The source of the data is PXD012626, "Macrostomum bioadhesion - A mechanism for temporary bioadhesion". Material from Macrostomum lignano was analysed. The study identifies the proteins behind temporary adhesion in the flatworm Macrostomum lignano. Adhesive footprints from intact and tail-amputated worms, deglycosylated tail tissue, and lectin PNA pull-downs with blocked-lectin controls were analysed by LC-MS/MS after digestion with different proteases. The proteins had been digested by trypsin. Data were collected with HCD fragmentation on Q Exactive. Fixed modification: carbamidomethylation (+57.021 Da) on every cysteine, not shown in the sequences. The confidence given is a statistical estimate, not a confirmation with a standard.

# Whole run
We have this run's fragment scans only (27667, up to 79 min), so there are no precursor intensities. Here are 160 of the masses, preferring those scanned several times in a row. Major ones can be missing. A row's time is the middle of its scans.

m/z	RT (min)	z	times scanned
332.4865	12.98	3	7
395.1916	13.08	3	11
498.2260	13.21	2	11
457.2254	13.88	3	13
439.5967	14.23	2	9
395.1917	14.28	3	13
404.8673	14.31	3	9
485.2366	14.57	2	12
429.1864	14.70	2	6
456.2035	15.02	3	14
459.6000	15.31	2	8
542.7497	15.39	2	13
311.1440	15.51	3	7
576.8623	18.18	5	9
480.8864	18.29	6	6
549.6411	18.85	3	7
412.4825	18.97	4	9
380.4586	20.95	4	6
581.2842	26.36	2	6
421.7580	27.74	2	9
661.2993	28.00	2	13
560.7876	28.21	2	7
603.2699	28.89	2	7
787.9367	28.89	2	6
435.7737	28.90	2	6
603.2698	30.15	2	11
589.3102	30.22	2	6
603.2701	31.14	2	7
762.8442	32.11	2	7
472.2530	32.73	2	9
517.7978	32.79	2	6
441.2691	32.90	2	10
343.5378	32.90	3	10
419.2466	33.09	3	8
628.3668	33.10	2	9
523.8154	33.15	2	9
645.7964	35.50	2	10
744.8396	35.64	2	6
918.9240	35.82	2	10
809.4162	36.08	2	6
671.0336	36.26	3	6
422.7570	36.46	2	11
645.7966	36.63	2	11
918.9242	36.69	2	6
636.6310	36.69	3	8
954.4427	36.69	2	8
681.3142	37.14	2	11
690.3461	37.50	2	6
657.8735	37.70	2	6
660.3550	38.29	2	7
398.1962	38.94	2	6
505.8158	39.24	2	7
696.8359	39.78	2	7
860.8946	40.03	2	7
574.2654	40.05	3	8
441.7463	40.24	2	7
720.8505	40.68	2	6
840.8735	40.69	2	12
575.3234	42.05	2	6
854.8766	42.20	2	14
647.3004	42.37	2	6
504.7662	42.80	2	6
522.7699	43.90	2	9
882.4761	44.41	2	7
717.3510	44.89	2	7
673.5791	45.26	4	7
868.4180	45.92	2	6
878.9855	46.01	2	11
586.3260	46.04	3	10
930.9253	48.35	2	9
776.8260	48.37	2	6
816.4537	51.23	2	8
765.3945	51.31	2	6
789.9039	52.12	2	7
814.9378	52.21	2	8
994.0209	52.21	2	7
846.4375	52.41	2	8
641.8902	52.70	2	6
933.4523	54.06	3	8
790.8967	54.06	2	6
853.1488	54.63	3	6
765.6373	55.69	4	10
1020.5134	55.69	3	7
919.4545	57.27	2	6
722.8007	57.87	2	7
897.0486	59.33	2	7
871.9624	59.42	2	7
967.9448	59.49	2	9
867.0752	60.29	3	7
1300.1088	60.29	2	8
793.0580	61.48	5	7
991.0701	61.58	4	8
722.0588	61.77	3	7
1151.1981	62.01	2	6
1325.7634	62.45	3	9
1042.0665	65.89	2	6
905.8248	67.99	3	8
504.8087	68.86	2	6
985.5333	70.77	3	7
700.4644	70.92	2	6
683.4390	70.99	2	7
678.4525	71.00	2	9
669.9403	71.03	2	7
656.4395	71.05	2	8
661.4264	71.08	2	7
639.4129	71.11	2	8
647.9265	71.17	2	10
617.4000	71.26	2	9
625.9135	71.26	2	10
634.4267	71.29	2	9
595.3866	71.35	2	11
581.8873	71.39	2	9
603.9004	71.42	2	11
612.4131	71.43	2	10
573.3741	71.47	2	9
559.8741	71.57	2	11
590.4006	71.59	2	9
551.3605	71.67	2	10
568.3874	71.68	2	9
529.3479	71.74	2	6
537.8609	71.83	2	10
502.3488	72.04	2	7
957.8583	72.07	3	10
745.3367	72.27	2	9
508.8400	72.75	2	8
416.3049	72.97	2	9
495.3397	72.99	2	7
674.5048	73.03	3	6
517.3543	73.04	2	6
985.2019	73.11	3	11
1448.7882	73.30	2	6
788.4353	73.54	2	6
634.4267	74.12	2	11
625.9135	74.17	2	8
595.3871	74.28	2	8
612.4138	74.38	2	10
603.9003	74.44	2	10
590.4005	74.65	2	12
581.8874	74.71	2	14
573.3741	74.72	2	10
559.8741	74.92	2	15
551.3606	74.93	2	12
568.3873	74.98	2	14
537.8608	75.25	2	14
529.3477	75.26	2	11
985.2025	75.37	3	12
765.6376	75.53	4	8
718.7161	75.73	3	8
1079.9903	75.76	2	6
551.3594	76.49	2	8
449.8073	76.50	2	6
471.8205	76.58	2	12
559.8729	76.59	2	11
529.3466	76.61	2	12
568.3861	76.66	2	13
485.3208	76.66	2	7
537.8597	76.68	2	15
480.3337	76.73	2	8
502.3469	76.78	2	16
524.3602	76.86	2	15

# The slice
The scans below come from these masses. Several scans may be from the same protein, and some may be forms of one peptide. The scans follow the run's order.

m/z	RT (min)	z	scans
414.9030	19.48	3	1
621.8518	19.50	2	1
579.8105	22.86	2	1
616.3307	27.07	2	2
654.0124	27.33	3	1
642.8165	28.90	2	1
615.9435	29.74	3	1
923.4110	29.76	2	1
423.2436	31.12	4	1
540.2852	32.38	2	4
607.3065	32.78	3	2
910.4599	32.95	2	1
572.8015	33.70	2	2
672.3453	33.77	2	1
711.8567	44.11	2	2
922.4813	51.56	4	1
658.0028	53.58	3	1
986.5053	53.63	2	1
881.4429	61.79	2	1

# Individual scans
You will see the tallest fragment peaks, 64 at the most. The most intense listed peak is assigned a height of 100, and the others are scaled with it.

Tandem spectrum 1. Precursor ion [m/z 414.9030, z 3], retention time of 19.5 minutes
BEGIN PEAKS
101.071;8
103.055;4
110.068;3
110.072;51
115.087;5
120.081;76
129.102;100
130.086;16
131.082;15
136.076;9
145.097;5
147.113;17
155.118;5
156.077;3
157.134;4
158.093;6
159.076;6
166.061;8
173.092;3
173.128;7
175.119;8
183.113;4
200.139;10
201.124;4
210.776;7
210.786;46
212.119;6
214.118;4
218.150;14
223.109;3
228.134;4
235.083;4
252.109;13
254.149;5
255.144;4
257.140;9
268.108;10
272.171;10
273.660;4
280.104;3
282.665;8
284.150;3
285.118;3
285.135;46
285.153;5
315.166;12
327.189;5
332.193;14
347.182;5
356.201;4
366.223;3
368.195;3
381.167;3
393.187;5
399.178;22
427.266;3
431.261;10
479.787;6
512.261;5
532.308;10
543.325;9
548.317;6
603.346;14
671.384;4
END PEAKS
Candidate peptides:
1. FHNLKATVNAK	secure
From: Reticulocalbin-3 (A0A1I8IIN6)
Labelled peaks:
BEGIN PEAKS
101.071;8 <n/a>
103.055;4 <n/a>
110.068;3 <n/a>
110.072;51 <imm(H)>
115.087;5 <n/a>
120.081;76 <imm(F)>
129.102;100 <y1-H2O>
130.086;16 <y1-NH3>
131.082;15 <n/a>
136.076;9 <n/a>
145.097;5 <int. AT-CO>
147.113;17 <y1>
155.118;5 <n/a>
156.077;3 <n/a>
157.134;4 <n/a>
158.093;6 <n/a>
159.076;6 <n/a>
166.061;8 <n/a>
173.092;3 <int. AT>
173.128;7 <n/a>
175.119;8 <n/a>
183.113;4 <n/a>
200.139;10 <y2-H2O>
201.124;4 <y2-NH3>
210.776;7 <n/a>
210.786;46 <n/a>
212.119;6 <n/a>
214.118;4 <int. VN>
218.150;14 <y2>
223.109;3 <n/a>
228.134;4 <int. NL>
235.083;4 <n/a>
252.109;13 <int. HN>
254.149;5 <n/a>
255.144;4 <n/a>
257.140;9 <a2>
268.108;10 <n/a>
272.171;10 <n/a>
273.660;4 <n/a>
280.104;3 <n/a>
282.665;8 <n/a>
284.150;3 <n/a>
285.118;3 <n/a>
285.135;46 <b2>
285.153;5 <int. VNA>
315.166;12 <y3-NH3>
327.189;5 <n/a>
332.193;14 <y3>
347.182;5 <n/a>
356.201;4 <b6++>
366.223;3 <y7++>
368.195;3 <n/a>
381.167;3 <b3-H2O>
393.187;5 <n/a>
399.178;22 <b3>
427.266;3 <int. NLKA>
431.261;10 <y4>
479.787;6 <y9++>
512.261;5 <b4>
532.308;10 <y5>
543.325;9 <n/a>
548.317;6 <y10++>
603.346;14 <y6>
671.384;4 <n/a>
END PEAKS

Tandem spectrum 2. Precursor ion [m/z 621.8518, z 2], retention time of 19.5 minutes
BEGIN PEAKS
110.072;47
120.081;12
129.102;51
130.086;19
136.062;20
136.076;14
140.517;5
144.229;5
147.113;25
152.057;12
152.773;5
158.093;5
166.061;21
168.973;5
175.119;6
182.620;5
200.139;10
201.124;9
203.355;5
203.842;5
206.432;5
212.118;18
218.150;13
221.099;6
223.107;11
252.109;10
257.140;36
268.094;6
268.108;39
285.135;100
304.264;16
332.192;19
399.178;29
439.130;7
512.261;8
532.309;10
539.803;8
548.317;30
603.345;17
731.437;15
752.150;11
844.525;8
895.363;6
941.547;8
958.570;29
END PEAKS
Same neutral mass as scan 1, in a different charge state and at about the same time. Recurring here: scan 1's b3, b4, y1, y2, y3, y5, y6 and y10++.
Candidate peptides:
1. FHNLKATVNAK	secure
From: Reticulocalbin-3 (A0A1I8IIN6)
Labelled peaks:
BEGIN PEAKS
110.072;47 <imm(H)>
120.081;12 <imm(F)>
129.102;51 <y1-H2O>
130.086;19 <y1-NH3>
136.062;20 <n/a>
136.076;14 <n/a>
140.517;5 <n/a>
144.229;5 <n/a>
147.113;25 <y1>
152.057;12 <n/a>
152.773;5 <n/a>
158.093;5 <n/a>
166.061;21 <n/a>
168.973;5 <n/a>
175.119;6 <n/a>
182.620;5 <n/a>
200.139;10 <y2-H2O>
201.124;9 <y2-NH3>
203.355;5 <n/a>
203.842;5 <n/a>
206.432;5 <n/a>
212.118;18 <n/a>
218.150;13 <y2>
221.099;6 <n/a>
223.107;11 <n/a>
252.109;10 <int. HN>
257.140;36 <a2>
268.094;6 <n/a>
268.108;39 <n/a>
285.135;100 <b2>
304.264;16 <n/a>
332.192;19 <y3>
399.178;29 <b3>
439.130;7 <n/a>
512.261;8 <b4>
532.309;10 <y5>
539.803;8 <n/a>
548.317;30 <y10++>
603.345;17 <y6>
731.437;15 <y7>
752.150;11 <n/a>
844.525;8 <y8>
895.363;6 <n/a>
941.547;8 <y9-NH3>
958.570;29 <y9>
END PEAKS

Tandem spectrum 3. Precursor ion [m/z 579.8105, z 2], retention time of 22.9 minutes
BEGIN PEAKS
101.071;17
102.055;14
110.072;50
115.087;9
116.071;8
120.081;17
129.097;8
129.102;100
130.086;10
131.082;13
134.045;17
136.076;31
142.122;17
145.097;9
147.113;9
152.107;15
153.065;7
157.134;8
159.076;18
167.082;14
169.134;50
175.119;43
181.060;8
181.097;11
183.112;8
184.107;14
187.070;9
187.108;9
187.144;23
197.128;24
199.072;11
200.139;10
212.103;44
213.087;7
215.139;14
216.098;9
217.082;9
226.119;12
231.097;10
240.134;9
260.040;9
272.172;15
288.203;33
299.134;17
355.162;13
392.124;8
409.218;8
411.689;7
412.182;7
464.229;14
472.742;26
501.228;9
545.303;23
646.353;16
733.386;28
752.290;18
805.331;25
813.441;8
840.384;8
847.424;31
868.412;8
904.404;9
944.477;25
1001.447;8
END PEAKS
Candidate peptides:
1. LTPNSTGAEIR	secure
From: 26S proteasome regulatory subunit 7 (A0A1I8IKB6)
Labelled peaks:
BEGIN PEAKS
101.071;17 <n/a>
102.055;14 <imm(E)>
110.072;50 <n/a>
115.087;9 <n/a>
116.071;8 <n/a>
120.081;17 <n/a>
129.097;8 <n/a>
129.102;100 <n/a>
130.086;10 <n/a>
131.082;13 <n/a>
134.045;17 <n/a>
136.076;31 <n/a>
142.122;17 <n/a>
145.097;9 <n/a>
147.113;9 <n/a>
152.107;15 <n/a>
153.065;7 <n/a>
157.134;8 <n/a>
159.076;18 <n/a>
167.082;14 <n/a>
169.134;50 <n/a>
175.119;43 <y1>
181.060;8 <n/a>
181.097;11 <n/a>
183.112;8 <n/a>
184.107;14 <n/a>
187.070;9 <n/a>
187.108;9 <n/a>
187.144;23 <a2>
197.128;24 <b2-H2O>
199.072;11 <n/a>
200.139;10 <n/a>
212.103;44 <n/a>
213.087;7 <n/a>
215.139;14 <b2>
216.098;9 <n/a>
217.082;9 <n/a>
226.119;12 <n/a>
231.097;10 <n/a>
240.134;9 <n/a>
260.040;9 <n/a>
272.172;15 <n/a>
288.203;33 <y2>
299.134;17 <int. PNS>
355.162;13 <n/a>
392.124;8 <n/a>
409.218;8 <n/a>
411.689;7 <n/a>
412.182;7 <n/a>
464.229;14 <y9-NH3++>
472.742;26 <y9++>
501.228;9 <n/a>
545.303;23 <y5>
646.353;16 <y6>
733.386;28 <y7>
752.290;18 <n/a>
805.331;25 <n/a>
813.441;8 <n/a>
840.384;8 <n/a>
847.424;31 <y8>
868.412;8 <n/a>
904.404;9 <n/a>
944.477;25 <y9>
1001.447;8 <n/a>
END PEAKS

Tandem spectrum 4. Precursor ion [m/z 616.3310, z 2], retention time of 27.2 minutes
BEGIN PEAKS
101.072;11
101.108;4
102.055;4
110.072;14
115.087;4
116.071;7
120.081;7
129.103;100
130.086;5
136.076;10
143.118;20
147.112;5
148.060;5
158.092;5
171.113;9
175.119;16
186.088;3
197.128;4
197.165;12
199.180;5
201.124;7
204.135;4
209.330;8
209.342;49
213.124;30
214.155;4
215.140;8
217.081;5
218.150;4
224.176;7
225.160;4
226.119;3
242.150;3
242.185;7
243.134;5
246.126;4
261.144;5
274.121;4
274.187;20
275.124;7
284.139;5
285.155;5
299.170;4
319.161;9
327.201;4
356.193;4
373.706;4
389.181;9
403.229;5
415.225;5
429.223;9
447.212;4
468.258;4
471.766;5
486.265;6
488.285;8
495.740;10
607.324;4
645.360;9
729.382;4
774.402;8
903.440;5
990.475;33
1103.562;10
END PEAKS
Candidate peptides:
1. KLSEELEEVR	secure
From: DUF4200 domain-containing protein (A0A1I8GFW5)
Labelled peaks:
BEGIN PEAKS
101.072;11 <n/a>
101.108;4 <a1>
102.055;4 <imm(E)>
110.072;14 <n/a>
115.087;4 <n/a>
116.071;7 <n/a>
120.081;7 <n/a>
129.103;100 <n/a>
130.086;5 <n/a>
136.076;10 <n/a>
143.118;20 <n/a>
147.112;5 <n/a>
148.060;5 <n/a>
158.092;5 <y1-NH3>
171.113;9 <n/a>
175.119;16 <y1>
186.088;3 <n/a>
197.128;4 <n/a>
197.165;12 <n/a>
199.180;5 <n/a>
201.124;7 <n/a>
204.135;4 <n/a>
209.330;8 <n/a>
209.342;49 <n/a>
213.124;30 <n/a>
214.155;4 <n/a>
215.140;8 <n/a>
217.081;5 <n/a>
218.150;4 <n/a>
224.176;7 <b2-H2O>
225.160;4 <b2-NH3>
226.119;3 <n/a>
242.150;3 <n/a>
242.185;7 <b2>
243.134;5 <n/a>
246.126;4 <n/a>
261.144;5 <n/a>
274.121;4 <n/a>
274.187;20 <y2>
275.124;7 <n/a>
284.139;5 <n/a>
285.155;5 <b5-H2O++>
299.170;4 <n/a>
319.161;9 <n/a>
327.201;4 <n/a>
356.193;4 <n/a>
373.706;4 <n/a>
389.181;9 <n/a>
403.229;5 <y3>
415.225;5 <b7++>
429.223;9 <n/a>
447.212;4 <n/a>
468.258;4 <n/a>
471.766;5 <n/a>
486.265;6 <n/a>
488.285;8 <n/a>
495.740;10 <y8++>
607.324;4 <p-H2O++>
645.360;9 <y5>
729.382;4 <n/a>
774.402;8 <y6>
903.440;5 <y7>
990.475;33 <y8>
1103.562;10 <y9>
END PEAKS

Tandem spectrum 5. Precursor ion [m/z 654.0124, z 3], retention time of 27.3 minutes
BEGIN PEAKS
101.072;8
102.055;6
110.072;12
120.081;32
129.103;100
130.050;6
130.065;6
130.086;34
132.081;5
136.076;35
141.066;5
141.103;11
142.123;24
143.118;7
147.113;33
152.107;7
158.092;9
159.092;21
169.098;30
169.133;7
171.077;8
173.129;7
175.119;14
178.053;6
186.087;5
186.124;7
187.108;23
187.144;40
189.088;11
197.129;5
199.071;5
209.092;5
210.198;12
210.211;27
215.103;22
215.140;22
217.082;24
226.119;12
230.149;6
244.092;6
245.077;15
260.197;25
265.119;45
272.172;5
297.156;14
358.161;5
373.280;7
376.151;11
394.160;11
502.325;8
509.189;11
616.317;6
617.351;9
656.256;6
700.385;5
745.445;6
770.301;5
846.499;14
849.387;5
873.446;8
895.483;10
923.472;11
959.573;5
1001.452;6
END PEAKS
Candidate peptides:
1. ITDENKDNALTKDEILK	secure
From: Reticulocalbin-3 (A0A1I8IIN6)
Labelled peaks:
BEGIN PEAKS
101.072;8 <n/a>
102.055;6 <imm(E)>
110.072;12 <n/a>
120.081;32 <n/a>
129.103;100 <y1-H2O>
130.050;6 <n/a>
130.065;6 <n/a>
130.086;34 <y1-NH3>
132.081;5 <n/a>
136.076;35 <n/a>
141.066;5 <n/a>
141.103;11 <n/a>
142.123;24 <n/a>
143.118;7 <n/a>
147.113;33 <y1>
152.107;7 <n/a>
158.092;9 <n/a>
159.092;21 <n/a>
169.098;30 <n/a>
169.133;7 <n/a>
171.077;8 <n/a>
173.129;7 <n/a>
175.119;14 <n/a>
178.053;6 <n/a>
186.087;5 <n/a>
186.124;7 <n/a>
187.108;23 <n/a>
187.144;40 <y3++>
189.088;11 <n/a>
197.129;5 <b2-H2O>
199.071;5 <n/a>
209.092;5 <n/a>
210.198;12 <n/a>
210.211;27 <n/a>
215.103;22 <n/a>
215.140;22 <b2>
217.082;24 <n/a>
226.119;12 <n/a>
230.149;6 <n/a>
244.092;6 <n/a>
245.077;15 <n/a>
260.197;25 <y2>
265.119;45 <n/a>
272.172;5 <n/a>
297.156;14 <n/a>
358.161;5 <int. DEI>
373.280;7 <y3>
376.151;11 <n/a>
394.160;11 <n/a>
502.325;8 <y4>
509.189;11 <n/a>
616.317;6 <y16+++>
617.351;9 <y5>
656.256;6 <n/a>
700.385;5 <n/a>
745.445;6 <y6>
770.301;5 <n/a>
846.499;14 <y7>
849.387;5 <n/a>
873.446;8 <y15++>
895.483;10 <n/a>
923.472;11 <n/a>
959.573;5 <y8>
1001.452;6 <b9>
END PEAKS

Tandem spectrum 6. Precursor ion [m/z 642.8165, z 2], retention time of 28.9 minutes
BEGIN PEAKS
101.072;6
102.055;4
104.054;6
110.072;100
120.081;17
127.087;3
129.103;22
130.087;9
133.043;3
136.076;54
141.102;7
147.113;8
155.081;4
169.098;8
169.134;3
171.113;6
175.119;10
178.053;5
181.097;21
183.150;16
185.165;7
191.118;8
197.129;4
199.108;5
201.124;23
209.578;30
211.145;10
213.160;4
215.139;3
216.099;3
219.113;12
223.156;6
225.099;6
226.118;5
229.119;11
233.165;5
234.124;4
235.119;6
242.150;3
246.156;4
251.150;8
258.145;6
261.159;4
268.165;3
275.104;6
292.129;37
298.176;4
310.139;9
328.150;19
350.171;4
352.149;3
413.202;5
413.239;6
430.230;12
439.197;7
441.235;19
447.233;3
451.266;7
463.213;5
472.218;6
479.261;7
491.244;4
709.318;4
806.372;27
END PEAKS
Candidate peptides:
1. DLLHPSMSQEK	secure
From: a variant or close relative of 40S ribosomal protein S27 (BOX15_Mlig010863g2, A0A267DET7)
Labelled peaks:
BEGIN PEAKS
101.072;6 <imm(Q)>
102.055;4 <imm(E)>
104.054;6 <imm(M)>
110.072;100 <imm(H)>
120.081;17 <n/a>
127.087;3 <n/a>
129.103;22 <y1-H2O>
130.087;9 <y1-NH3>
133.043;3 <n/a>
136.076;54 <n/a>
141.102;7 <n/a>
147.113;8 <y1>
155.081;4 <n/a>
169.098;8 <n/a>
169.134;3 <n/a>
171.113;6 <n/a>
175.119;10 <n/a>
178.053;5 <n/a>
181.097;21 <n/a>
183.150;16 <n/a>
185.165;7 <n/a>
191.118;8 <n/a>
197.129;4 <n/a>
199.108;5 <n/a>
201.124;23 <a2>
209.578;30 <n/a>
211.145;10 <n/a>
213.160;4 <n/a>
215.139;3 <n/a>
216.099;3 <n/a>
219.113;12 <n/a>
223.156;6 <n/a>
225.099;6 <n/a>
226.118;5 <n/a>
229.119;11 <b2>
233.165;5 <n/a>
234.124;4 <n/a>
235.119;6 <n/a>
242.150;3 <n/a>
246.156;4 <n/a>
251.150;8 <n/a>
258.145;6 <y2-H2O>
261.159;4 <n/a>
268.165;3 <n/a>
275.104;6 <n/a>
292.129;37 <n/a>
298.176;4 <n/a>
310.139;9 <n/a>
328.150;19 <n/a>
350.171;4 <n/a>
352.149;3 <n/a>
413.202;5 <n/a>
413.239;6 <n/a>
430.230;12 <n/a>
439.197;7 <n/a>
441.235;19 <n/a>
447.233;3 <n/a>
451.266;7 <a4>
463.213;5 <y8-H2O++>
472.218;6 <y8++>
479.261;7 <b4>
491.244;4 <y4>
709.318;4 <y6>
806.372;27 <y7>
END PEAKS

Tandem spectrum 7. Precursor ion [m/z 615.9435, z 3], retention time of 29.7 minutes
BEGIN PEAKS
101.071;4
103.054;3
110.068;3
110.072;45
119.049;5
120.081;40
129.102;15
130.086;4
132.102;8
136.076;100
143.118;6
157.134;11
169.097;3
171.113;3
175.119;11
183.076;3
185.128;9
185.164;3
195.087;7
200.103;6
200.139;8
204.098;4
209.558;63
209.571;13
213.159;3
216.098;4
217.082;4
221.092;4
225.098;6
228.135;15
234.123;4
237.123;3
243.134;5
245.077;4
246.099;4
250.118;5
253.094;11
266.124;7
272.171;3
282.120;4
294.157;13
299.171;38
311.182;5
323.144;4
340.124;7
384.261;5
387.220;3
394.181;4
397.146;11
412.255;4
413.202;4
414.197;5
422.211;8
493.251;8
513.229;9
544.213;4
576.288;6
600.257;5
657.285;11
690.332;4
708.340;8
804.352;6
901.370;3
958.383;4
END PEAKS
Candidate peptides:
1. VGHQATNYGNFGSHDEL	secure
From: Reticulocalbin-3 (A0A1I8IIN6)
Labelled peaks:
BEGIN PEAKS
101.071;4 <imm(Q)>
103.054;3 <n/a>
110.068;3 <n/a>
110.072;45 <imm(H)>
119.049;5 <n/a>
120.081;40 <imm(F)>
129.102;15 <a2>
130.086;4 <n/a>
132.102;8 <y1>
136.076;100 <imm(Y)>
143.118;6 <n/a>
157.134;11 <n/a>
169.097;3 <n/a>
171.113;3 <n/a>
175.119;11 <n/a>
183.076;3 <n/a>
185.128;9 <n/a>
185.164;3 <n/a>
195.087;7 <int. GH>
200.103;6 <int. QA>
200.139;8 <n/a>
204.098;4 <n/a>
209.558;63 <n/a>
209.571;13 <n/a>
213.159;3 <n/a>
216.098;4 <int. TN>
217.082;4 <int. DE-CO>
221.092;4 <int. YG>
225.098;6 <int. SH>
228.135;15 <n/a>
234.123;4 <n/a>
237.123;3 <n/a>
243.134;5 <y2-H2O>
245.077;4 <int. DE>
246.099;4 <n/a>
250.118;5 <n/a>
253.094;11 <int. HD>
266.124;7 <int. HQ>
272.171;3 <n/a>
282.120;4 <int. GSH>
294.157;13 <b3>
299.171;38 <n/a>
311.182;5 <n/a>
323.144;4 <int. GHQ>
340.124;7 <int. SHD>
384.261;5 <n/a>
387.220;3 <n/a>
394.181;4 <int. GHQA>
397.146;11 <int. GSHD>
412.255;4 <n/a>
413.202;4 <n/a>
414.197;5 <n/a>
422.211;8 <b4>
493.251;8 <b5>
513.229;9 <y4>
544.213;4 <n/a>
576.288;6 <b6-H2O>
600.257;5 <y5>
657.285;11 <y6>
690.332;4 <b7-H2O>
708.340;8 <b7>
804.352;6 <y7>
901.370;3 <y8-NH3>
958.383;4 <y9-NH3>
END PEAKS

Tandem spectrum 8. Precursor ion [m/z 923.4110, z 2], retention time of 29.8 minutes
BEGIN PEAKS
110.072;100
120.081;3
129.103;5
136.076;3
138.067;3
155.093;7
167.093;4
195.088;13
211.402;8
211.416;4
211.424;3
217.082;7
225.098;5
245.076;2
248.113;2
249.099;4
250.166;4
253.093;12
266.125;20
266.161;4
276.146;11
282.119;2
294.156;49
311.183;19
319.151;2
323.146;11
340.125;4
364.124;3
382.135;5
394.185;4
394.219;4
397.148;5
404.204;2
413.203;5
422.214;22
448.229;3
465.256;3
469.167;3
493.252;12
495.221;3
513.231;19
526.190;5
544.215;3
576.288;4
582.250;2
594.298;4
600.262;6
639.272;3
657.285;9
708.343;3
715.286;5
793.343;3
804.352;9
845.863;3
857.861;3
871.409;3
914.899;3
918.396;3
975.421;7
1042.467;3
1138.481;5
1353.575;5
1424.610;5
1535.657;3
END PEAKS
Same neutral mass as scan 7, at another charge and at about the same time. Shared peaks include that scan's b3, b4, b5, b7, y4, y5, y6 and y7.
Candidate peptides:
1. VGHQATNYGNFGSHDEL	secure
From: Reticulocalbin-3 (A0A1I8IIN6)
Labelled peaks:
BEGIN PEAKS
110.072;100 <imm(H)>
120.081;3 <imm(F)>
129.103;5 <a2>
136.076;3 <imm(Y)>
138.067;3 <n/a>
155.093;7 <n/a>
167.093;4 <int. GH-CO>
195.088;13 <int. GH>
211.402;8 <n/a>
211.416;4 <n/a>
211.424;3 <n/a>
217.082;7 <int. DE-CO>
225.098;5 <int. SH>
245.076;2 <int. DE>
248.113;2 <n/a>
249.099;4 <n/a>
250.166;4 <n/a>
253.093;12 <int. HD>
266.125;20 <int. HQ>
266.161;4 <a3>
276.146;11 <b3-H2O>
282.119;2 <int. GSH>
294.156;49 <b3>
311.183;19 <n/a>
319.151;2 <n/a>
323.146;11 <int. GHQ>
340.125;4 <int. SHD>
364.124;3 <int. HDE-H2O>
382.135;5 <int. HDE>
394.185;4 <int. GHQA>
394.219;4 <a4>
397.148;5 <int. GSHD>
404.204;2 <b4-H2O>
413.203;5 <n/a>
422.214;22 <b4>
448.229;3 <n/a>
465.256;3 <a5>
469.167;3 <int. SHDE>
493.252;12 <b5>
495.221;3 <y4-H2O>
513.231;19 <y4>
526.190;5 <n/a>
544.215;3 <n/a>
576.288;4 <b6-H2O>
582.250;2 <y5-H2O>
594.298;4 <b6>
600.262;6 <y5>
639.272;3 <y6-H2O>
657.285;9 <y6>
708.343;3 <b7>
715.286;5 <n/a>
793.343;3 <b15++>
804.352;9 <y7>
845.863;3 <n/a>
857.861;3 <b16++>
871.409;3 <b8>
914.899;3 <p-NH3++>
918.396;3 <y8>
975.421;7 <y9>
1042.467;3 <b10>
1138.481;5 <y10>
1353.575;5 <y12>
1424.610;5 <y13>
1535.657;3 <n/a>
END PEAKS

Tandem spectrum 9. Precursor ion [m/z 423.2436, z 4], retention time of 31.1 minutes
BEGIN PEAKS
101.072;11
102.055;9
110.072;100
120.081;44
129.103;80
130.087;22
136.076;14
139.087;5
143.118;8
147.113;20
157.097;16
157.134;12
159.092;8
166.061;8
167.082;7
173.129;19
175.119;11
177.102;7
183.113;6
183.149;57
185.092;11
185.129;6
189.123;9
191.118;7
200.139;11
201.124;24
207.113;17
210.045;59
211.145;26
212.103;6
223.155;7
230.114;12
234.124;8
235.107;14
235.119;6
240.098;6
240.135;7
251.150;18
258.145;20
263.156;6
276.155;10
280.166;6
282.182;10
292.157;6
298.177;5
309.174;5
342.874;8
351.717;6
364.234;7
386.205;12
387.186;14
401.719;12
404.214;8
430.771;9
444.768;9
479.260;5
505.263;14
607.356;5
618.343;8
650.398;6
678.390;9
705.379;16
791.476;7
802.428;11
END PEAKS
Candidate peptides:
1. PLAKDLLHPSLTQEK	secure
From: 40S ribosomal protein S27 (BOX15_Mlig010863g2, A0A267DET7)
Labelled peaks:
BEGIN PEAKS
101.072;11 <imm(Q)>
102.055;9 <imm(E)>
110.072;100 <imm(H)>
120.081;44 <n/a>
129.103;80 <y1-H2O>
130.087;22 <y1-NH3>
136.076;14 <n/a>
139.087;5 <n/a>
143.118;8 <n/a>
147.113;20 <y1>
157.097;16 <n/a>
157.134;12 <n/a>
159.092;8 <n/a>
166.061;8 <n/a>
167.082;7 <n/a>
173.129;19 <n/a>
175.119;11 <n/a>
177.102;7 <n/a>
183.113;6 <n/a>
183.149;57 <a2>
185.092;11 <n/a>
185.129;6 <n/a>
189.123;9 <n/a>
191.118;7 <n/a>
200.139;11 <n/a>
201.124;24 <n/a>
207.113;17 <n/a>
210.045;59 <n/a>
211.145;26 <b2>
212.103;6 <n/a>
223.155;7 <n/a>
230.114;12 <n/a>
234.124;8 <n/a>
235.107;14 <n/a>
235.119;6 <n/a>
240.098;6 <n/a>
240.135;7 <n/a>
251.150;18 <n/a>
258.145;20 <y2-H2O>
263.156;6 <b5++>
276.155;10 <y2>
280.166;6 <int. PSL-H2O>
282.182;10 <b3>
292.157;6 <n/a>
298.177;5 <int. PSL>
309.174;5 <n/a>
342.874;8 <n/a>
351.717;6 <n/a>
364.234;7 <int. LLH>
386.205;12 <y3-H2O>
387.186;14 <y3-NH3>
401.719;12 <y7++>
404.214;8 <y3>
430.771;9 <n/a>
444.768;9 <b8++>
479.260;5 <int. DLLH>
505.263;14 <y4>
607.356;5 <n/a>
618.343;8 <y5>
650.398;6 <n/a>
678.390;9 <n/a>
705.379;16 <y6>
791.476;7 <n/a>
802.428;11 <y7>
END PEAKS

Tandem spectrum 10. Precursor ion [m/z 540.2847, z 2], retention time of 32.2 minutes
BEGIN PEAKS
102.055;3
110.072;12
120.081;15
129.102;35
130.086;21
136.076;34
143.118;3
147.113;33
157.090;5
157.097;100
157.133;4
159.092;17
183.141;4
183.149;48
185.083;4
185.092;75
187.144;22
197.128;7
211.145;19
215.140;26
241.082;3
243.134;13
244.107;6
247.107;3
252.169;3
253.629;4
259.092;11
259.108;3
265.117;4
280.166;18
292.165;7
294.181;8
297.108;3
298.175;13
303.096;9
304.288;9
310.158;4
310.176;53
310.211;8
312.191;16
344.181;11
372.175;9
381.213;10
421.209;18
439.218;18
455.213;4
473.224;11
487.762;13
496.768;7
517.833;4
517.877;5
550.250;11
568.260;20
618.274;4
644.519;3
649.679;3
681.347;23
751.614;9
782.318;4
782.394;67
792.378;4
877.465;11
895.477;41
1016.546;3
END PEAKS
Candidate peptides:
1. SPLTLEEYK	secure
From: Reticulocalbin-3 (A0A1I8IIN6)
Labelled peaks:
BEGIN PEAKS
102.055;3 <imm(E)>
110.072;12 <n/a>
120.081;15 <n/a>
129.102;35 <y1-H2O>
130.086;21 <y1-NH3>
136.076;34 <imm(Y)>
143.118;3 <n/a>
147.113;33 <y1>
157.090;5 <n/a>
157.097;100 <a2>
157.133;4 <n/a>
159.092;17 <n/a>
183.141;4 <n/a>
183.149;48 <int. PL-CO>
185.083;4 <n/a>
185.092;75 <b2>
187.144;22 <int. LT-CO>
197.128;7 <int. LT-H2O>
211.145;19 <int. PL>
215.140;26 <int. LT>
241.082;3 <int. EE-H2O>
243.134;13 <int. LE>
244.107;6 <n/a>
247.107;3 <n/a>
252.169;3 <n/a>
253.629;4 <n/a>
259.092;11 <int. EE>
259.108;3 <n/a>
265.117;4 <n/a>
280.166;18 <b3-H2O>
292.165;7 <y2-H2O>
294.181;8 <int. PLT-H2O>
297.108;3 <n/a>
298.175;13 <b3>
303.096;9 <n/a>
304.288;9 <n/a>
310.158;4 <n/a>
310.176;53 <y2>
310.211;8 <n/a>
312.191;16 <int. PLT>
344.181;11 <int. TLE>
372.175;9 <int. LEE>
381.213;10 <b4-H2O>
421.209;18 <y3-H2O>
439.218;18 <y3>
455.213;4 <n/a>
473.224;11 <int. TLEE>
487.762;13 <y8-H2O++>
496.768;7 <y8++>
517.833;4 <n/a>
517.877;5 <n/a>
550.250;11 <y4-H2O>
568.260;20 <y4>
618.274;4 <n/a>
644.519;3 <n/a>
649.679;3 <n/a>
681.347;23 <y5>
751.614;9 <n/a>
782.318;4 <n/a>
782.394;67 <y6>
792.378;4 <n/a>
877.465;11 <y7-H2O>
895.477;41 <y7>
1016.546;3 <n/a>
END PEAKS

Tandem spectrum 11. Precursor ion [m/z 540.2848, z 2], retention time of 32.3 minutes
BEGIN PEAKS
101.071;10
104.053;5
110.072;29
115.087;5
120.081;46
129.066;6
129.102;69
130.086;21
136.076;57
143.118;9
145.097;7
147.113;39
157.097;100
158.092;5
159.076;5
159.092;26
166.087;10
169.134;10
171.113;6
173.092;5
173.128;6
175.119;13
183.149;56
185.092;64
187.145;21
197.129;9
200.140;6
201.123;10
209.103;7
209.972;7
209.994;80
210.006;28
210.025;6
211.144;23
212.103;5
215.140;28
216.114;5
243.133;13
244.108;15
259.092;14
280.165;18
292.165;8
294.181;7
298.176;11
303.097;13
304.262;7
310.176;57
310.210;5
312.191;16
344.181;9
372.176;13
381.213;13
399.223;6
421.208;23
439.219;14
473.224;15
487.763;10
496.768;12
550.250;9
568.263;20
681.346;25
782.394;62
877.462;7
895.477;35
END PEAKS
The same precursor as scan 10 and at about the same time. Shared peaks include scan 10's y1, y2, y3, y4, y5, y6, y7 and y8++.
Candidate peptides:
1. SPLTLEEYK	secure
From: Reticulocalbin-3 (A0A1I8IIN6)
Labelled peaks:
BEGIN PEAKS
101.071;10 <n/a>
104.053;5 <n/a>
110.072;29 <n/a>
115.087;5 <n/a>
120.081;46 <n/a>
129.066;6 <n/a>
129.102;69 <y1-H2O>
130.086;21 <y1-NH3>
136.076;57 <imm(Y)>
143.118;9 <n/a>
145.097;7 <n/a>
147.113;39 <y1>
157.097;100 <a2>
158.092;5 <n/a>
159.076;5 <n/a>
159.092;26 <n/a>
166.087;10 <n/a>
169.134;10 <n/a>
171.113;6 <n/a>
173.092;5 <n/a>
173.128;6 <n/a>
175.119;13 <n/a>
183.149;56 <int. PL-CO>
185.092;64 <b2>
187.145;21 <int. LT-CO>
197.129;9 <int. LT-H2O>
200.140;6 <n/a>
201.123;10 <n/a>
209.103;7 <n/a>
209.972;7 <n/a>
209.994;80 <n/a>
210.006;28 <n/a>
210.025;6 <n/a>
211.144;23 <int. PL>
212.103;5 <n/a>
215.140;28 <int. LT>
216.114;5 <n/a>
243.133;13 <int. LE>
244.108;15 <n/a>
259.092;14 <int. EE>
280.165;18 <b3-H2O>
292.165;8 <y2-H2O>
294.181;7 <int. PLT-H2O>
298.176;11 <b3>
303.097;13 <n/a>
304.262;7 <n/a>
310.176;57 <y2>
310.210;5 <n/a>
312.191;16 <int. PLT>
344.181;9 <int. TLE>
372.176;13 <int. LEE>
381.213;13 <b4-H2O>
399.223;6 <b4>
421.208;23 <y3-H2O>
439.219;14 <y3>
473.224;15 <int. TLEE>
487.763;10 <y8-H2O++>
496.768;12 <y8++>
550.250;9 <y4-H2O>
568.263;20 <y4>
681.346;25 <y5>
782.394;62 <y6>
877.462;7 <y7-H2O>
895.477;35 <y7>
END PEAKS

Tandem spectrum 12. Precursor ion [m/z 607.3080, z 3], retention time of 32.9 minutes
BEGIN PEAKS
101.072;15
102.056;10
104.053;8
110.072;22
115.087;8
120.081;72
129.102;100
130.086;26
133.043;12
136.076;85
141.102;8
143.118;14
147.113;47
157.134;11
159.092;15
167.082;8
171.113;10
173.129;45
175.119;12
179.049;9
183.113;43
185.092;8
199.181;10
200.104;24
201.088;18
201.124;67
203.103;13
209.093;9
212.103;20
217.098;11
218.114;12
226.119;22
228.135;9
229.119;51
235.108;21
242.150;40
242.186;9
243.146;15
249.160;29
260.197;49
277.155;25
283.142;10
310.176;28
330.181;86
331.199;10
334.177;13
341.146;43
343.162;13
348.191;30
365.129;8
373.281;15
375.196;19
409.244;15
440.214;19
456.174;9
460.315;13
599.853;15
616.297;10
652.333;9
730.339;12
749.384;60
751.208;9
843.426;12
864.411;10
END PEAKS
Candidate peptides:
1. LDINKDGSLDPNEVYK	secure
From: Reticulocalbin-3 (A0A1I8IIN6)
Labelled peaks:
BEGIN PEAKS
101.072;15 <n/a>
102.056;10 <imm(E)>
104.053;8 <n/a>
110.072;22 <n/a>
115.087;8 <n/a>
120.081;72 <n/a>
129.102;100 <y1-H2O>
130.086;26 <y1-NH3>
133.043;12 <n/a>
136.076;85 <imm(Y)>
141.102;8 <n/a>
143.118;14 <n/a>
147.113;47 <y1>
157.134;11 <n/a>
159.092;15 <n/a>
167.082;8 <n/a>
171.113;10 <n/a>
173.129;45 <n/a>
175.119;12 <n/a>
179.049;9 <n/a>
183.113;43 <n/a>
185.092;8 <n/a>
199.181;10 <n/a>
200.104;24 <n/a>
201.088;18 <n/a>
201.124;67 <a2>
203.103;13 <n/a>
209.093;9 <n/a>
212.103;20 <n/a>
217.098;11 <n/a>
218.114;12 <n/a>
226.119;22 <n/a>
228.135;9 <n/a>
229.119;51 <b2>
235.108;21 <n/a>
242.150;40 <n/a>
242.186;9 <n/a>
243.146;15 <n/a>
249.160;29 <n/a>
260.197;49 <n/a>
277.155;25 <n/a>
283.142;10 <n/a>
310.176;28 <y2>
330.181;86 <n/a>
331.199;10 <n/a>
334.177;13 <n/a>
341.146;43 <int. PNE>
343.162;13 <int. DIN>
348.191;30 <n/a>
365.129;8 <n/a>
373.281;15 <n/a>
375.196;19 <y6++>
409.244;15 <y3>
440.214;19 <int. LDPN>
456.174;9 <int. DPNE>
460.315;13 <n/a>
599.853;15 <n/a>
616.297;10 <n/a>
652.333;9 <y5>
730.339;12 <n/a>
749.384;60 <y6>
751.208;9 <n/a>
843.426;12 <b8>
864.411;10 <y7>
END PEAKS

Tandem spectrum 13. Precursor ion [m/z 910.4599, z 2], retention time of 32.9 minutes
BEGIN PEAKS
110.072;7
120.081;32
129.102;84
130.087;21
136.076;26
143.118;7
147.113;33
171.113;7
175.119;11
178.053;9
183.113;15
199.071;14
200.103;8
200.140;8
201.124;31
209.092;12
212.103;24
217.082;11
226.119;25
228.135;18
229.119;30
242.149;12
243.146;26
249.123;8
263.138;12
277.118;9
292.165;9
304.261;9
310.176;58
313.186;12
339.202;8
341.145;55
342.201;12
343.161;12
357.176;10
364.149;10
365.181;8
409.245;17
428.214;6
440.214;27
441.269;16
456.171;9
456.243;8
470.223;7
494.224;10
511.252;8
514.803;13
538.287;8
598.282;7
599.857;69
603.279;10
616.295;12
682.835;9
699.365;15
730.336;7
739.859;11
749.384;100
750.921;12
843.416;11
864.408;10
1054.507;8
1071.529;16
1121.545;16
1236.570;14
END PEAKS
Same neutral mass as scan 12, at another charge and at about the same time. Recurring here: scan 12's b2, b8, y1, y2, y3, y6 and y7.
Candidate peptides:
1. LDINKDGSLDPNEVYK	secure
From: Reticulocalbin-3 (A0A1I8IIN6)
Labelled peaks:
BEGIN PEAKS
110.072;7 <n/a>
120.081;32 <n/a>
129.102;84 <y1-H2O>
130.087;21 <y1-NH3>
136.076;26 <imm(Y)>
143.118;7 <n/a>
147.113;33 <y1>
171.113;7 <n/a>
175.119;11 <n/a>
178.053;9 <n/a>
183.113;15 <n/a>
199.071;14 <n/a>
200.103;8 <n/a>
200.140;8 <n/a>
201.124;31 <a2>
209.092;12 <n/a>
212.103;24 <n/a>
217.082;11 <n/a>
226.119;25 <n/a>
228.135;18 <n/a>
229.119;30 <b2>
242.149;12 <n/a>
243.146;26 <n/a>
249.123;8 <n/a>
263.138;12 <n/a>
277.118;9 <n/a>
292.165;9 <y2-H2O>
304.261;9 <n/a>
310.176;58 <y2>
313.186;12 <n/a>
339.202;8 <n/a>
341.145;55 <int. PNE>
342.201;12 <b3>
343.161;12 <int. DIN>
357.176;10 <n/a>
364.149;10 <n/a>
365.181;8 <n/a>
409.245;17 <y3>
428.214;6 <n/a>
440.214;27 <int. LDPN>
441.269;16 <n/a>
456.171;9 <int. DPNE>
456.243;8 <b4>
470.223;7 <n/a>
494.224;10 <n/a>
511.252;8 <n/a>
514.803;13 <n/a>
538.287;8 <y4>
598.282;7 <n/a>
599.857;69 <n/a>
603.279;10 <int. PNEVY>
616.295;12 <n/a>
682.835;9 <y12++>
699.365;15 <b6>
730.336;7 <n/a>
739.859;11 <y13++>
749.384;100 <y6>
750.921;12 <n/a>
843.416;11 <b8>
864.408;10 <y7>
1054.507;8 <b10-NH3>
1071.529;16 <b10>
1121.545;16 <y10>
1236.570;14 <y11>
END PEAKS

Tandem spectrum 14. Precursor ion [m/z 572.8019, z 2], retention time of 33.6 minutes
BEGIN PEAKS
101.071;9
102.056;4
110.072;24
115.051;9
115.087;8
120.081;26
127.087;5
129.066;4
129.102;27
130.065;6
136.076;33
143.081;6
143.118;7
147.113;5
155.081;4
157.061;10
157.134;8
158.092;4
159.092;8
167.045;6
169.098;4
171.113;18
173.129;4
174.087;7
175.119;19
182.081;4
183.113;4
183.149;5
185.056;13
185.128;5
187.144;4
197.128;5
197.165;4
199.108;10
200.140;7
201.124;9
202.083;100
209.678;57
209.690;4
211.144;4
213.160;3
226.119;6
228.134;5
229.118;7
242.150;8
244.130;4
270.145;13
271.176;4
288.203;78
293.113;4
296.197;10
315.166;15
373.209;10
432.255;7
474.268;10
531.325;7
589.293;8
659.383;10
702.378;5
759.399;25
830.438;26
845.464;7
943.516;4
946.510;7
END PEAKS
Candidate peptides:
1. SNIAGLDADIR	secure
From: DUF4200 domain-containing protein (A0A1I8GFW5)
Labelled peaks:
BEGIN PEAKS
101.071;9 <int. AG-CO>
102.056;4 <n/a>
110.072;24 <n/a>
115.051;9 <n/a>
115.087;8 <n/a>
120.081;26 <n/a>
127.087;5 <n/a>
129.066;4 <int. AG>
129.102;27 <n/a>
130.065;6 <n/a>
136.076;33 <n/a>
143.081;6 <n/a>
143.118;7 <int. GL-CO>
147.113;5 <n/a>
155.081;4 <n/a>
157.061;10 <n/a>
157.134;8 <int. IA-CO>
158.092;4 <y1-NH3>
159.092;8 <n/a>
167.045;6 <n/a>
169.098;4 <n/a>
171.113;18 <int. GL>
173.129;4 <n/a>
174.087;7 <a2>
175.119;19 <y1>
182.081;4 <n/a>
183.113;4 <n/a>
183.149;5 <n/a>
185.056;13 <b2-NH3>
185.128;5 <int. IA>
187.144;4 <n/a>
197.128;5 <n/a>
197.165;4 <n/a>
199.108;10 <n/a>
200.140;7 <int. NI-CO>
201.124;9 <int. LD-CO>
202.083;100 <b2>
209.678;57 <n/a>
209.690;4 <n/a>
211.144;4 <n/a>
213.160;3 <n/a>
226.119;6 <n/a>
228.134;5 <int. NI>
229.118;7 <int. LD>
242.150;8 <int. IAG>
244.130;4 <n/a>
270.145;13 <n/a>
271.176;4 <y2-NH3>
288.203;78 <y2>
293.113;4 <n/a>
296.197;10 <n/a>
315.166;15 <b3>
373.209;10 <n/a>
432.255;7 <n/a>
474.268;10 <y4>
531.325;7 <n/a>
589.293;8 <y5>
659.383;10 <n/a>
702.378;5 <y6>
759.399;25 <y7>
830.438;26 <y8>
845.464;7 <n/a>
943.516;4 <y9>
946.510;7 <n/a>
END PEAKS

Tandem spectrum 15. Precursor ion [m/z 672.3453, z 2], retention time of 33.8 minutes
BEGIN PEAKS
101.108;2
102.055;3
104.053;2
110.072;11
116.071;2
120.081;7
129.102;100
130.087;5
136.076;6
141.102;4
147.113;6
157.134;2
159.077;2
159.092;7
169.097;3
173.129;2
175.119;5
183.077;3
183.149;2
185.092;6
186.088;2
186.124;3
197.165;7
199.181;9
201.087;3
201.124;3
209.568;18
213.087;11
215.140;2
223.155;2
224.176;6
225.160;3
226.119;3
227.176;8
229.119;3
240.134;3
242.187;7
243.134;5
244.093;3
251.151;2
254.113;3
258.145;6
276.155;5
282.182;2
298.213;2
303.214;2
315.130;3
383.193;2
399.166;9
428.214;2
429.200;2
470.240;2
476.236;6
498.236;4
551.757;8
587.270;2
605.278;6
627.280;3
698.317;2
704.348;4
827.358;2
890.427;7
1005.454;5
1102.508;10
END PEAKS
Candidate peptides:
1. KLPDWVEAEEK	secure
From: Reticulocalbin-3 (A0A1I8IIN6)
Labelled peaks:
BEGIN PEAKS
101.108;2 <a1>
102.055;3 <imm(E)>
104.053;2 <n/a>
110.072;11 <n/a>
116.071;2 <n/a>
120.081;7 <n/a>
129.102;100 <y1-H2O>
130.087;5 <y1-NH3>
136.076;6 <n/a>
141.102;4 <n/a>
147.113;6 <y1>
157.134;2 <n/a>
159.077;2 <n/a>
159.092;7 <imm(W)>
169.097;3 <n/a>
173.129;2 <n/a>
175.119;5 <n/a>
183.077;3 <n/a>
183.149;2 <n/a>
185.092;6 <n/a>
186.088;2 <n/a>
186.124;3 <n/a>
197.165;7 <n/a>
199.181;9 <n/a>
201.087;3 <n/a>
201.124;3 <n/a>
209.568;18 <n/a>
213.087;11 <n/a>
215.140;2 <n/a>
223.155;2 <n/a>
224.176;6 <b2-H2O>
225.160;3 <b2-NH3>
226.119;3 <n/a>
227.176;8 <n/a>
229.119;3 <n/a>
240.134;3 <n/a>
242.187;7 <b2>
243.134;5 <n/a>
244.093;3 <n/a>
251.151;2 <n/a>
254.113;3 <n/a>
258.145;6 <y2-H2O>
276.155;5 <y2>
282.182;2 <n/a>
298.213;2 <n/a>
303.214;2 <n/a>
315.130;3 <n/a>
383.193;2 <n/a>
399.166;9 <int. PDW>
428.214;2 <n/a>
429.200;2 <int. VEAE>
470.240;2 <n/a>
476.236;6 <y4>
498.236;4 <int. PDWV>
551.757;8 <y9++>
587.270;2 <y5-H2O>
605.278;6 <y5>
627.280;3 <int. PDWVE>
698.317;2 <int. PDWVEA>
704.348;4 <y6>
827.358;2 <n/a>
890.427;7 <y7>
1005.454;5 <y8>
1102.508;10 <y9>
END PEAKS

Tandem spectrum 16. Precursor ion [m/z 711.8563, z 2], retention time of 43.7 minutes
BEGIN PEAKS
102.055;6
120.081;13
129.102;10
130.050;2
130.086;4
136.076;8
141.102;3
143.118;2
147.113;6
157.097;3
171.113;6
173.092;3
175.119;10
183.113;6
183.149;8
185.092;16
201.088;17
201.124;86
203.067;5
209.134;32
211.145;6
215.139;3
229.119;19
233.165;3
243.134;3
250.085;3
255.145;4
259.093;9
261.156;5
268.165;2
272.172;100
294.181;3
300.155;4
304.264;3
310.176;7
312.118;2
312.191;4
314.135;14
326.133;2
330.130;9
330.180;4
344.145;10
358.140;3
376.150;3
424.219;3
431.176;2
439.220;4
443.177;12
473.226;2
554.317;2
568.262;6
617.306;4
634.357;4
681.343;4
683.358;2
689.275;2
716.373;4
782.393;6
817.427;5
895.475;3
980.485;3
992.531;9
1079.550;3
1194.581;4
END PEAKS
Against scan 11, the neutral mass is about 343.14 Da heavier. Recurring here: that scan's y1, y2, y3, y4, y5, y6 and y7.
Candidate peptides:
1. DLDSPLTLEEYK	secure
From: Reticulocalbin-3 (A0A1I8IIN6)
Labelled peaks:
BEGIN PEAKS
102.055;6 <imm(E)>
120.081;13 <n/a>
129.102;10 <y1-H2O>
130.050;2 <n/a>
130.086;4 <y1-NH3>
136.076;8 <imm(Y)>
141.102;3 <n/a>
143.118;2 <n/a>
147.113;6 <y1>
157.097;3 <n/a>
171.113;6 <n/a>
173.092;3 <n/a>
175.119;10 <n/a>
183.113;6 <n/a>
183.149;8 <n/a>
185.092;16 <n/a>
201.088;17 <n/a>
201.124;86 <a2>
203.067;5 <n/a>
209.134;32 <n/a>
211.145;6 <n/a>
215.139;3 <n/a>
229.119;19 <b2>
233.165;3 <n/a>
243.134;3 <n/a>
250.085;3 <n/a>
255.145;4 <n/a>
259.093;9 <n/a>
261.156;5 <n/a>
268.165;2 <n/a>
272.172;100 <n/a>
294.181;3 <int. PLT-H2O>
300.155;4 <n/a>
304.264;3 <n/a>
310.176;7 <y2>
312.118;2 <n/a>
312.191;4 <int. PLT>
314.135;14 <n/a>
326.133;2 <b3-H2O>
330.130;9 <n/a>
330.180;4 <n/a>
344.145;10 <b3>
358.140;3 <n/a>
376.150;3 <n/a>
424.219;3 <n/a>
431.176;2 <b4>
439.220;4 <y3>
443.177;12 <n/a>
473.226;2 <int. TLEE>
554.317;2 <int. PLTLE>
568.262;6 <y4>
617.306;4 <n/a>
634.357;4 <n/a>
681.343;4 <y5>
683.358;2 <int. PLTLEE>
689.275;2 <n/a>
716.373;4 <n/a>
782.393;6 <y6>
817.427;5 <n/a>
895.475;3 <y7>
980.485;3 <n/a>
992.531;9 <y8>
1079.550;3 <y9>
1194.581;4 <y10>
END PEAKS

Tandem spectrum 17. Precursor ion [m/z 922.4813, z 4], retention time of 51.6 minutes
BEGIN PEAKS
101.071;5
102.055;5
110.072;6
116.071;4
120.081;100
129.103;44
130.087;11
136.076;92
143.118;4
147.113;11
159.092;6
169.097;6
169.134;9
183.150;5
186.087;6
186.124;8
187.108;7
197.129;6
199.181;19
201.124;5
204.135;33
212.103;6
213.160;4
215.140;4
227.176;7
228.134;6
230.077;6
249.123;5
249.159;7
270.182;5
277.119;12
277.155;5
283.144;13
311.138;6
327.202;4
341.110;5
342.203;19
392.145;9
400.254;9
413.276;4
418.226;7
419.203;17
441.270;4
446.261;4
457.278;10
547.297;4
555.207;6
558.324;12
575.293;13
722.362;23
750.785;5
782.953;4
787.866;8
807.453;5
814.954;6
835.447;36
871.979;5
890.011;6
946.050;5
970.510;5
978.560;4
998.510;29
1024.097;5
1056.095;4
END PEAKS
Candidate peptides: no confident match

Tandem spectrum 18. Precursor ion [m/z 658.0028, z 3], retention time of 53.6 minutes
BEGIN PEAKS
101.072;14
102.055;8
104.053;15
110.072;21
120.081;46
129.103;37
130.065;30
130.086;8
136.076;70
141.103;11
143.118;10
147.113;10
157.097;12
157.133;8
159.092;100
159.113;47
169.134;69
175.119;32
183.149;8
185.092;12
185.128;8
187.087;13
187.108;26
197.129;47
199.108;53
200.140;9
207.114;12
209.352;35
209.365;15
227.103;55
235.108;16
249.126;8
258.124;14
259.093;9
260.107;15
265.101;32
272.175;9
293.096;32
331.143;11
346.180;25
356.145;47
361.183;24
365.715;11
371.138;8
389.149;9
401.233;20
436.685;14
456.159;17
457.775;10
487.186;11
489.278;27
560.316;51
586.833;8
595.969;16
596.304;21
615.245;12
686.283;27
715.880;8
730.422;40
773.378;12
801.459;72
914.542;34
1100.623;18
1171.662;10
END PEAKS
Candidate peptides:
1. VSPEEMQAWLAAVAKGER	secure
From: Reticulocalbin-3 (A0A1I8IIN6)
Labelled peaks:
BEGIN PEAKS
101.072;14 <imm(Q)>
102.055;8 <imm(E)>
104.053;15 <imm(M)>
110.072;21 <n/a>
120.081;46 <n/a>
129.103;37 <n/a>
130.065;30 <n/a>
130.086;8 <n/a>
136.076;70 <n/a>
141.103;11 <n/a>
143.118;10 <n/a>
147.113;10 <n/a>
157.097;12 <n/a>
157.133;8 <n/a>
159.092;100 <imm(W)>
159.113;47 <a2>
169.134;69 <n/a>
175.119;32 <y1>
183.149;8 <n/a>
185.092;12 <n/a>
185.128;8 <n/a>
187.087;13 <n/a>
187.108;26 <b2>
197.129;47 <n/a>
199.108;53 <n/a>
200.140;9 <n/a>
207.114;12 <n/a>
209.352;35 <n/a>
209.365;15 <n/a>
227.103;55 <n/a>
235.108;16 <n/a>
249.126;8 <n/a>
258.124;14 <n/a>
259.093;9 <n/a>
260.107;15 <n/a>
265.101;32 <n/a>
272.175;9 <n/a>
293.096;32 <n/a>
331.143;11 <int. MQA>
346.180;25 <n/a>
356.145;47 <int. PEE>
361.183;24 <y3>
365.715;11 <y7++>
371.138;8 <int. EMQ-H2O>
389.149;9 <int. EMQ>
401.233;20 <y8++>
436.685;14 <n/a>
456.159;17 <n/a>
457.775;10 <y9++>
487.186;11 <int. PEEM>
489.278;27 <y4>
560.316;51 <y5>
586.833;8 <n/a>
595.969;16 <y16+++>
596.304;21 <y16+++ isotope>
615.245;12 <int. PEEMQ>
686.283;27 <int. PEEMQA>
715.880;8 <y13++>
730.422;40 <y7>
773.378;12 <n/a>
801.459;72 <y8>
914.542;34 <y9>
1100.623;18 <y10>
1171.662;10 <y11>
END PEAKS

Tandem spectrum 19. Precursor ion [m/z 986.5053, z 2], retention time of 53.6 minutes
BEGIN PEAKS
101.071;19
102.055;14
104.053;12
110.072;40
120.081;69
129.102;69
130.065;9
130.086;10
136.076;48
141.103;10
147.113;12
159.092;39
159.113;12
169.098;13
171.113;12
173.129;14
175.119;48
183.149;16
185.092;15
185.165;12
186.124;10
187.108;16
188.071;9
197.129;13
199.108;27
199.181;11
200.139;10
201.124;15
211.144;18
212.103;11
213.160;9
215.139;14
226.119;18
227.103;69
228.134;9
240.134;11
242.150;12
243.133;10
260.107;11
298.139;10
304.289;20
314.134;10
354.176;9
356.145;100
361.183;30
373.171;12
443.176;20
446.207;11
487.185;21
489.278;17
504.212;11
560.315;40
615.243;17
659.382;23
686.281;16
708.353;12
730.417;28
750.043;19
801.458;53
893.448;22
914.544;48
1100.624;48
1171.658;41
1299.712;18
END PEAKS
The same neutral mass as scan 18, at another charge and at about the same time. Recurring here: that scan's y3, y4, y5, y7, y8, y9, y10 and y11.
Candidate peptides:
1. VSPEEMQAWLAAVAKGER	secure
From: Reticulocalbin-3 (A0A1I8IIN6)
Labelled peaks:
BEGIN PEAKS
101.071;19 <imm(Q)>
102.055;14 <imm(E)>
104.053;12 <imm(M)>
110.072;40 <n/a>
120.081;69 <n/a>
129.102;69 <n/a>
130.065;9 <n/a>
130.086;10 <n/a>
136.076;48 <n/a>
141.103;10 <n/a>
147.113;12 <n/a>
159.092;39 <imm(W)>
159.113;12 <a2>
169.098;13 <b2-H2O>
171.113;12 <n/a>
173.129;14 <n/a>
175.119;48 <y1>
183.149;16 <n/a>
185.092;15 <n/a>
185.165;12 <n/a>
186.124;10 <n/a>
187.108;16 <b2>
188.071;9 <n/a>
197.129;13 <n/a>
199.108;27 <n/a>
199.181;11 <n/a>
200.139;10 <n/a>
201.124;15 <n/a>
211.144;18 <n/a>
212.103;11 <n/a>
213.160;9 <n/a>
215.139;14 <n/a>
226.119;18 <n/a>
227.103;69 <n/a>
228.134;9 <n/a>
240.134;11 <n/a>
242.150;12 <int. AAV>
243.133;10 <n/a>
260.107;11 <n/a>
298.139;10 <n/a>
304.289;20 <n/a>
314.134;10 <int. SPE>
354.176;9 <n/a>
356.145;100 <int. PEE>
361.183;30 <y3>
373.171;12 <n/a>
443.176;20 <int. SPEE>
446.207;11 <n/a>
487.185;21 <int. PEEM>
489.278;17 <y4>
504.212;11 <n/a>
560.315;40 <y5>
615.243;17 <int. PEEMQ>
659.382;23 <y6>
686.281;16 <int. PEEMQA>
708.353;12 <n/a>
730.417;28 <y7>
750.043;19 <n/a>
801.458;53 <y8>
893.448;22 <y16++>
914.544;48 <y9>
1100.624;48 <y10>
1171.658;41 <y11>
1299.712;18 <y12>
END PEAKS

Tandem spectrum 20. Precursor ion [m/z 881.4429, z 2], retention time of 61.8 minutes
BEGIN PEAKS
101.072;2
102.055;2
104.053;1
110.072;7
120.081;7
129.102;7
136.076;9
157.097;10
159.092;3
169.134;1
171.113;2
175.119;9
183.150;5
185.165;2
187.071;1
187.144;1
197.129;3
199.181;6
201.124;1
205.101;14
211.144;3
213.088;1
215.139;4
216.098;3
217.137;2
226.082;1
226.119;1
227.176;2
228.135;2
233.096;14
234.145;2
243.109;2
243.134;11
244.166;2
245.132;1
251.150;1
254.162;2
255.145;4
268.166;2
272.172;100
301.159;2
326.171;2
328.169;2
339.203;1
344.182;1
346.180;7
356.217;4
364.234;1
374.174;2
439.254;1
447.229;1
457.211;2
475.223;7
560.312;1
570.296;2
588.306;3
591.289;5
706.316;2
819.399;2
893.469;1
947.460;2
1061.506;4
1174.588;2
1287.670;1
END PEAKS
Candidate peptides:
1. TMLELINQLDGFDPR	secure
From: 26S proteasome regulatory subunit 7 (A0A1I8IKB6)
Labelled peaks:
BEGIN PEAKS
101.072;2 <imm(Q)>
102.055;2 <imm(E)>
104.053;1 <imm(M)>
110.072;7 <n/a>
120.081;7 <imm(F)>
129.102;7 <n/a>
136.076;9 <n/a>
157.097;10 <n/a>
159.092;3 <n/a>
169.134;1 <n/a>
171.113;2 <n/a>
175.119;9 <y1>
183.150;5 <n/a>
185.165;2 <n/a>
187.071;1 <n/a>
187.144;1 <n/a>
197.129;3 <n/a>
199.181;6 <int. LI-CO>
201.124;1 <n/a>
205.101;14 <a2>
211.144;3 <n/a>
213.088;1 <int. DP>
215.139;4 <int. LE-CO>
216.098;3 <n/a>
217.137;2 <int. ML-CO>
226.082;1 <n/a>
226.119;1 <n/a>
227.176;2 <int. LI>
228.135;2 <int. IN>
233.096;14 <b2>
234.145;2 <n/a>
243.109;2 <int. NQ>
243.134;11 <int. LE>
244.166;2 <n/a>
245.132;1 <int. ML>
251.150;1 <n/a>
254.162;2 <y2-H2O>
255.145;4 <y2-NH3>
268.166;2 <n/a>
272.172;100 <y2>
301.159;2 <n/a>
326.171;2 <n/a>
328.169;2 <b3-H2O>
339.203;1 <n/a>
344.182;1 <n/a>
346.180;7 <b3>
356.217;4 <int. LEL>
364.234;1 <n/a>
374.174;2 <int. MLE>
439.254;1 <n/a>
447.229;1 <a4>
457.211;2 <b4-H2O>
475.223;7 <b4>
560.312;1 <a5>
570.296;2 <b5-H2O>
588.306;3 <b5>
591.289;5 <y5>
706.316;2 <y6>
819.399;2 <y7>
893.469;1 <n/a>
947.460;2 <y8>
1061.506;4 <y9>
1174.588;2 <y10>
1287.670;1 <y11>
END PEAKS

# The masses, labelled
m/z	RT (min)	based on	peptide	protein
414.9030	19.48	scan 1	FHNLKATVNAK	Reticulocalbin-3 (A0A1I8IIN6)
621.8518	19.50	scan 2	FHNLKATVNAK	Reticulocalbin-3 (A0A1I8IIN6)
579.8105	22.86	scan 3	LTPNSTGAEIR	26S proteasome regulatory subunit 7 (A0A1I8IKB6)
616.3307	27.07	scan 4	KLSEELEEVR	DUF4200 domain-containing protein (A0A1I8GFW5)
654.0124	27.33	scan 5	ITDENKDNALTKDEILK	Reticulocalbin-3 (A0A1I8IIN6)
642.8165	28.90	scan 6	DLLHPSMSQEK	a variant or close relative of 40S ribosomal protein S27 (A0A267DET7)
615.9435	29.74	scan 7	VGHQATNYGNFGSHDEL	Reticulocalbin-3 (A0A1I8IIN6)
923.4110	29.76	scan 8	VGHQATNYGNFGSHDEL	Reticulocalbin-3 (A0A1I8IIN6)
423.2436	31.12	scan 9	PLAKDLLHPSLTQEK	40S ribosomal protein S27 (A0A267DET7)
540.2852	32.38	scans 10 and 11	SPLTLEEYK	Reticulocalbin-3 (A0A1I8IIN6)
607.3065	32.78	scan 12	LDINKDGSLDPNEVYK	Reticulocalbin-3 (A0A1I8IIN6)
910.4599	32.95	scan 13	LDINKDGSLDPNEVYK	Reticulocalbin-3 (A0A1I8IIN6)
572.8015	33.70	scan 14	SNIAGLDADIR	DUF4200 domain-containing protein (A0A1I8GFW5)
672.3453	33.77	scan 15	KLPDWVEAEEK	Reticulocalbin-3 (A0A1I8IIN6)
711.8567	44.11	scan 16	DLDSPLTLEEYK	Reticulocalbin-3 (A0A1I8IIN6)
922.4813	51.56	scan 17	no label	-
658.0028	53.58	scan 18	VSPEEMQAWLAAVAKGER	Reticulocalbin-3 (A0A1I8IIN6)
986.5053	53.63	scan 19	VSPEEMQAWLAAVAKGER	Reticulocalbin-3 (A0A1I8IIN6)
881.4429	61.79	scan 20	TMLELINQLDGFDPR	26S proteasome regulatory subunit 7 (A0A1I8IKB6)

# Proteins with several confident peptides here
- Scans 1, 2, 5, 7, 8, 10, 11, 12, 13, 15, 16, 18 and 19: 8 peptides of Reticulocalbin-3 (A0A1I8IIN6). These scans cover residues 148-165, 173-195, 297-307, 313-328, 348-364 and 370-386 of its 386 residues.
- Scans 3 and 20: 2 peptides of 26S proteasome regulatory subunit 7 (A0A1I8IKB6). These scans cover residues 396-410 and 474-484 of its 531 residues.
- Scans 4 and 14: 2 peptides of DUF4200 domain-containing protein (A0A1I8GFW5). These scans cover residues 107-117 and 193-202 of its 929 residues.
- Scans 6 and 9: 2 peptides of 40S ribosomal protein S27 (BOX15_Mlig010863g2, A0A267DET7) or of its close relatives.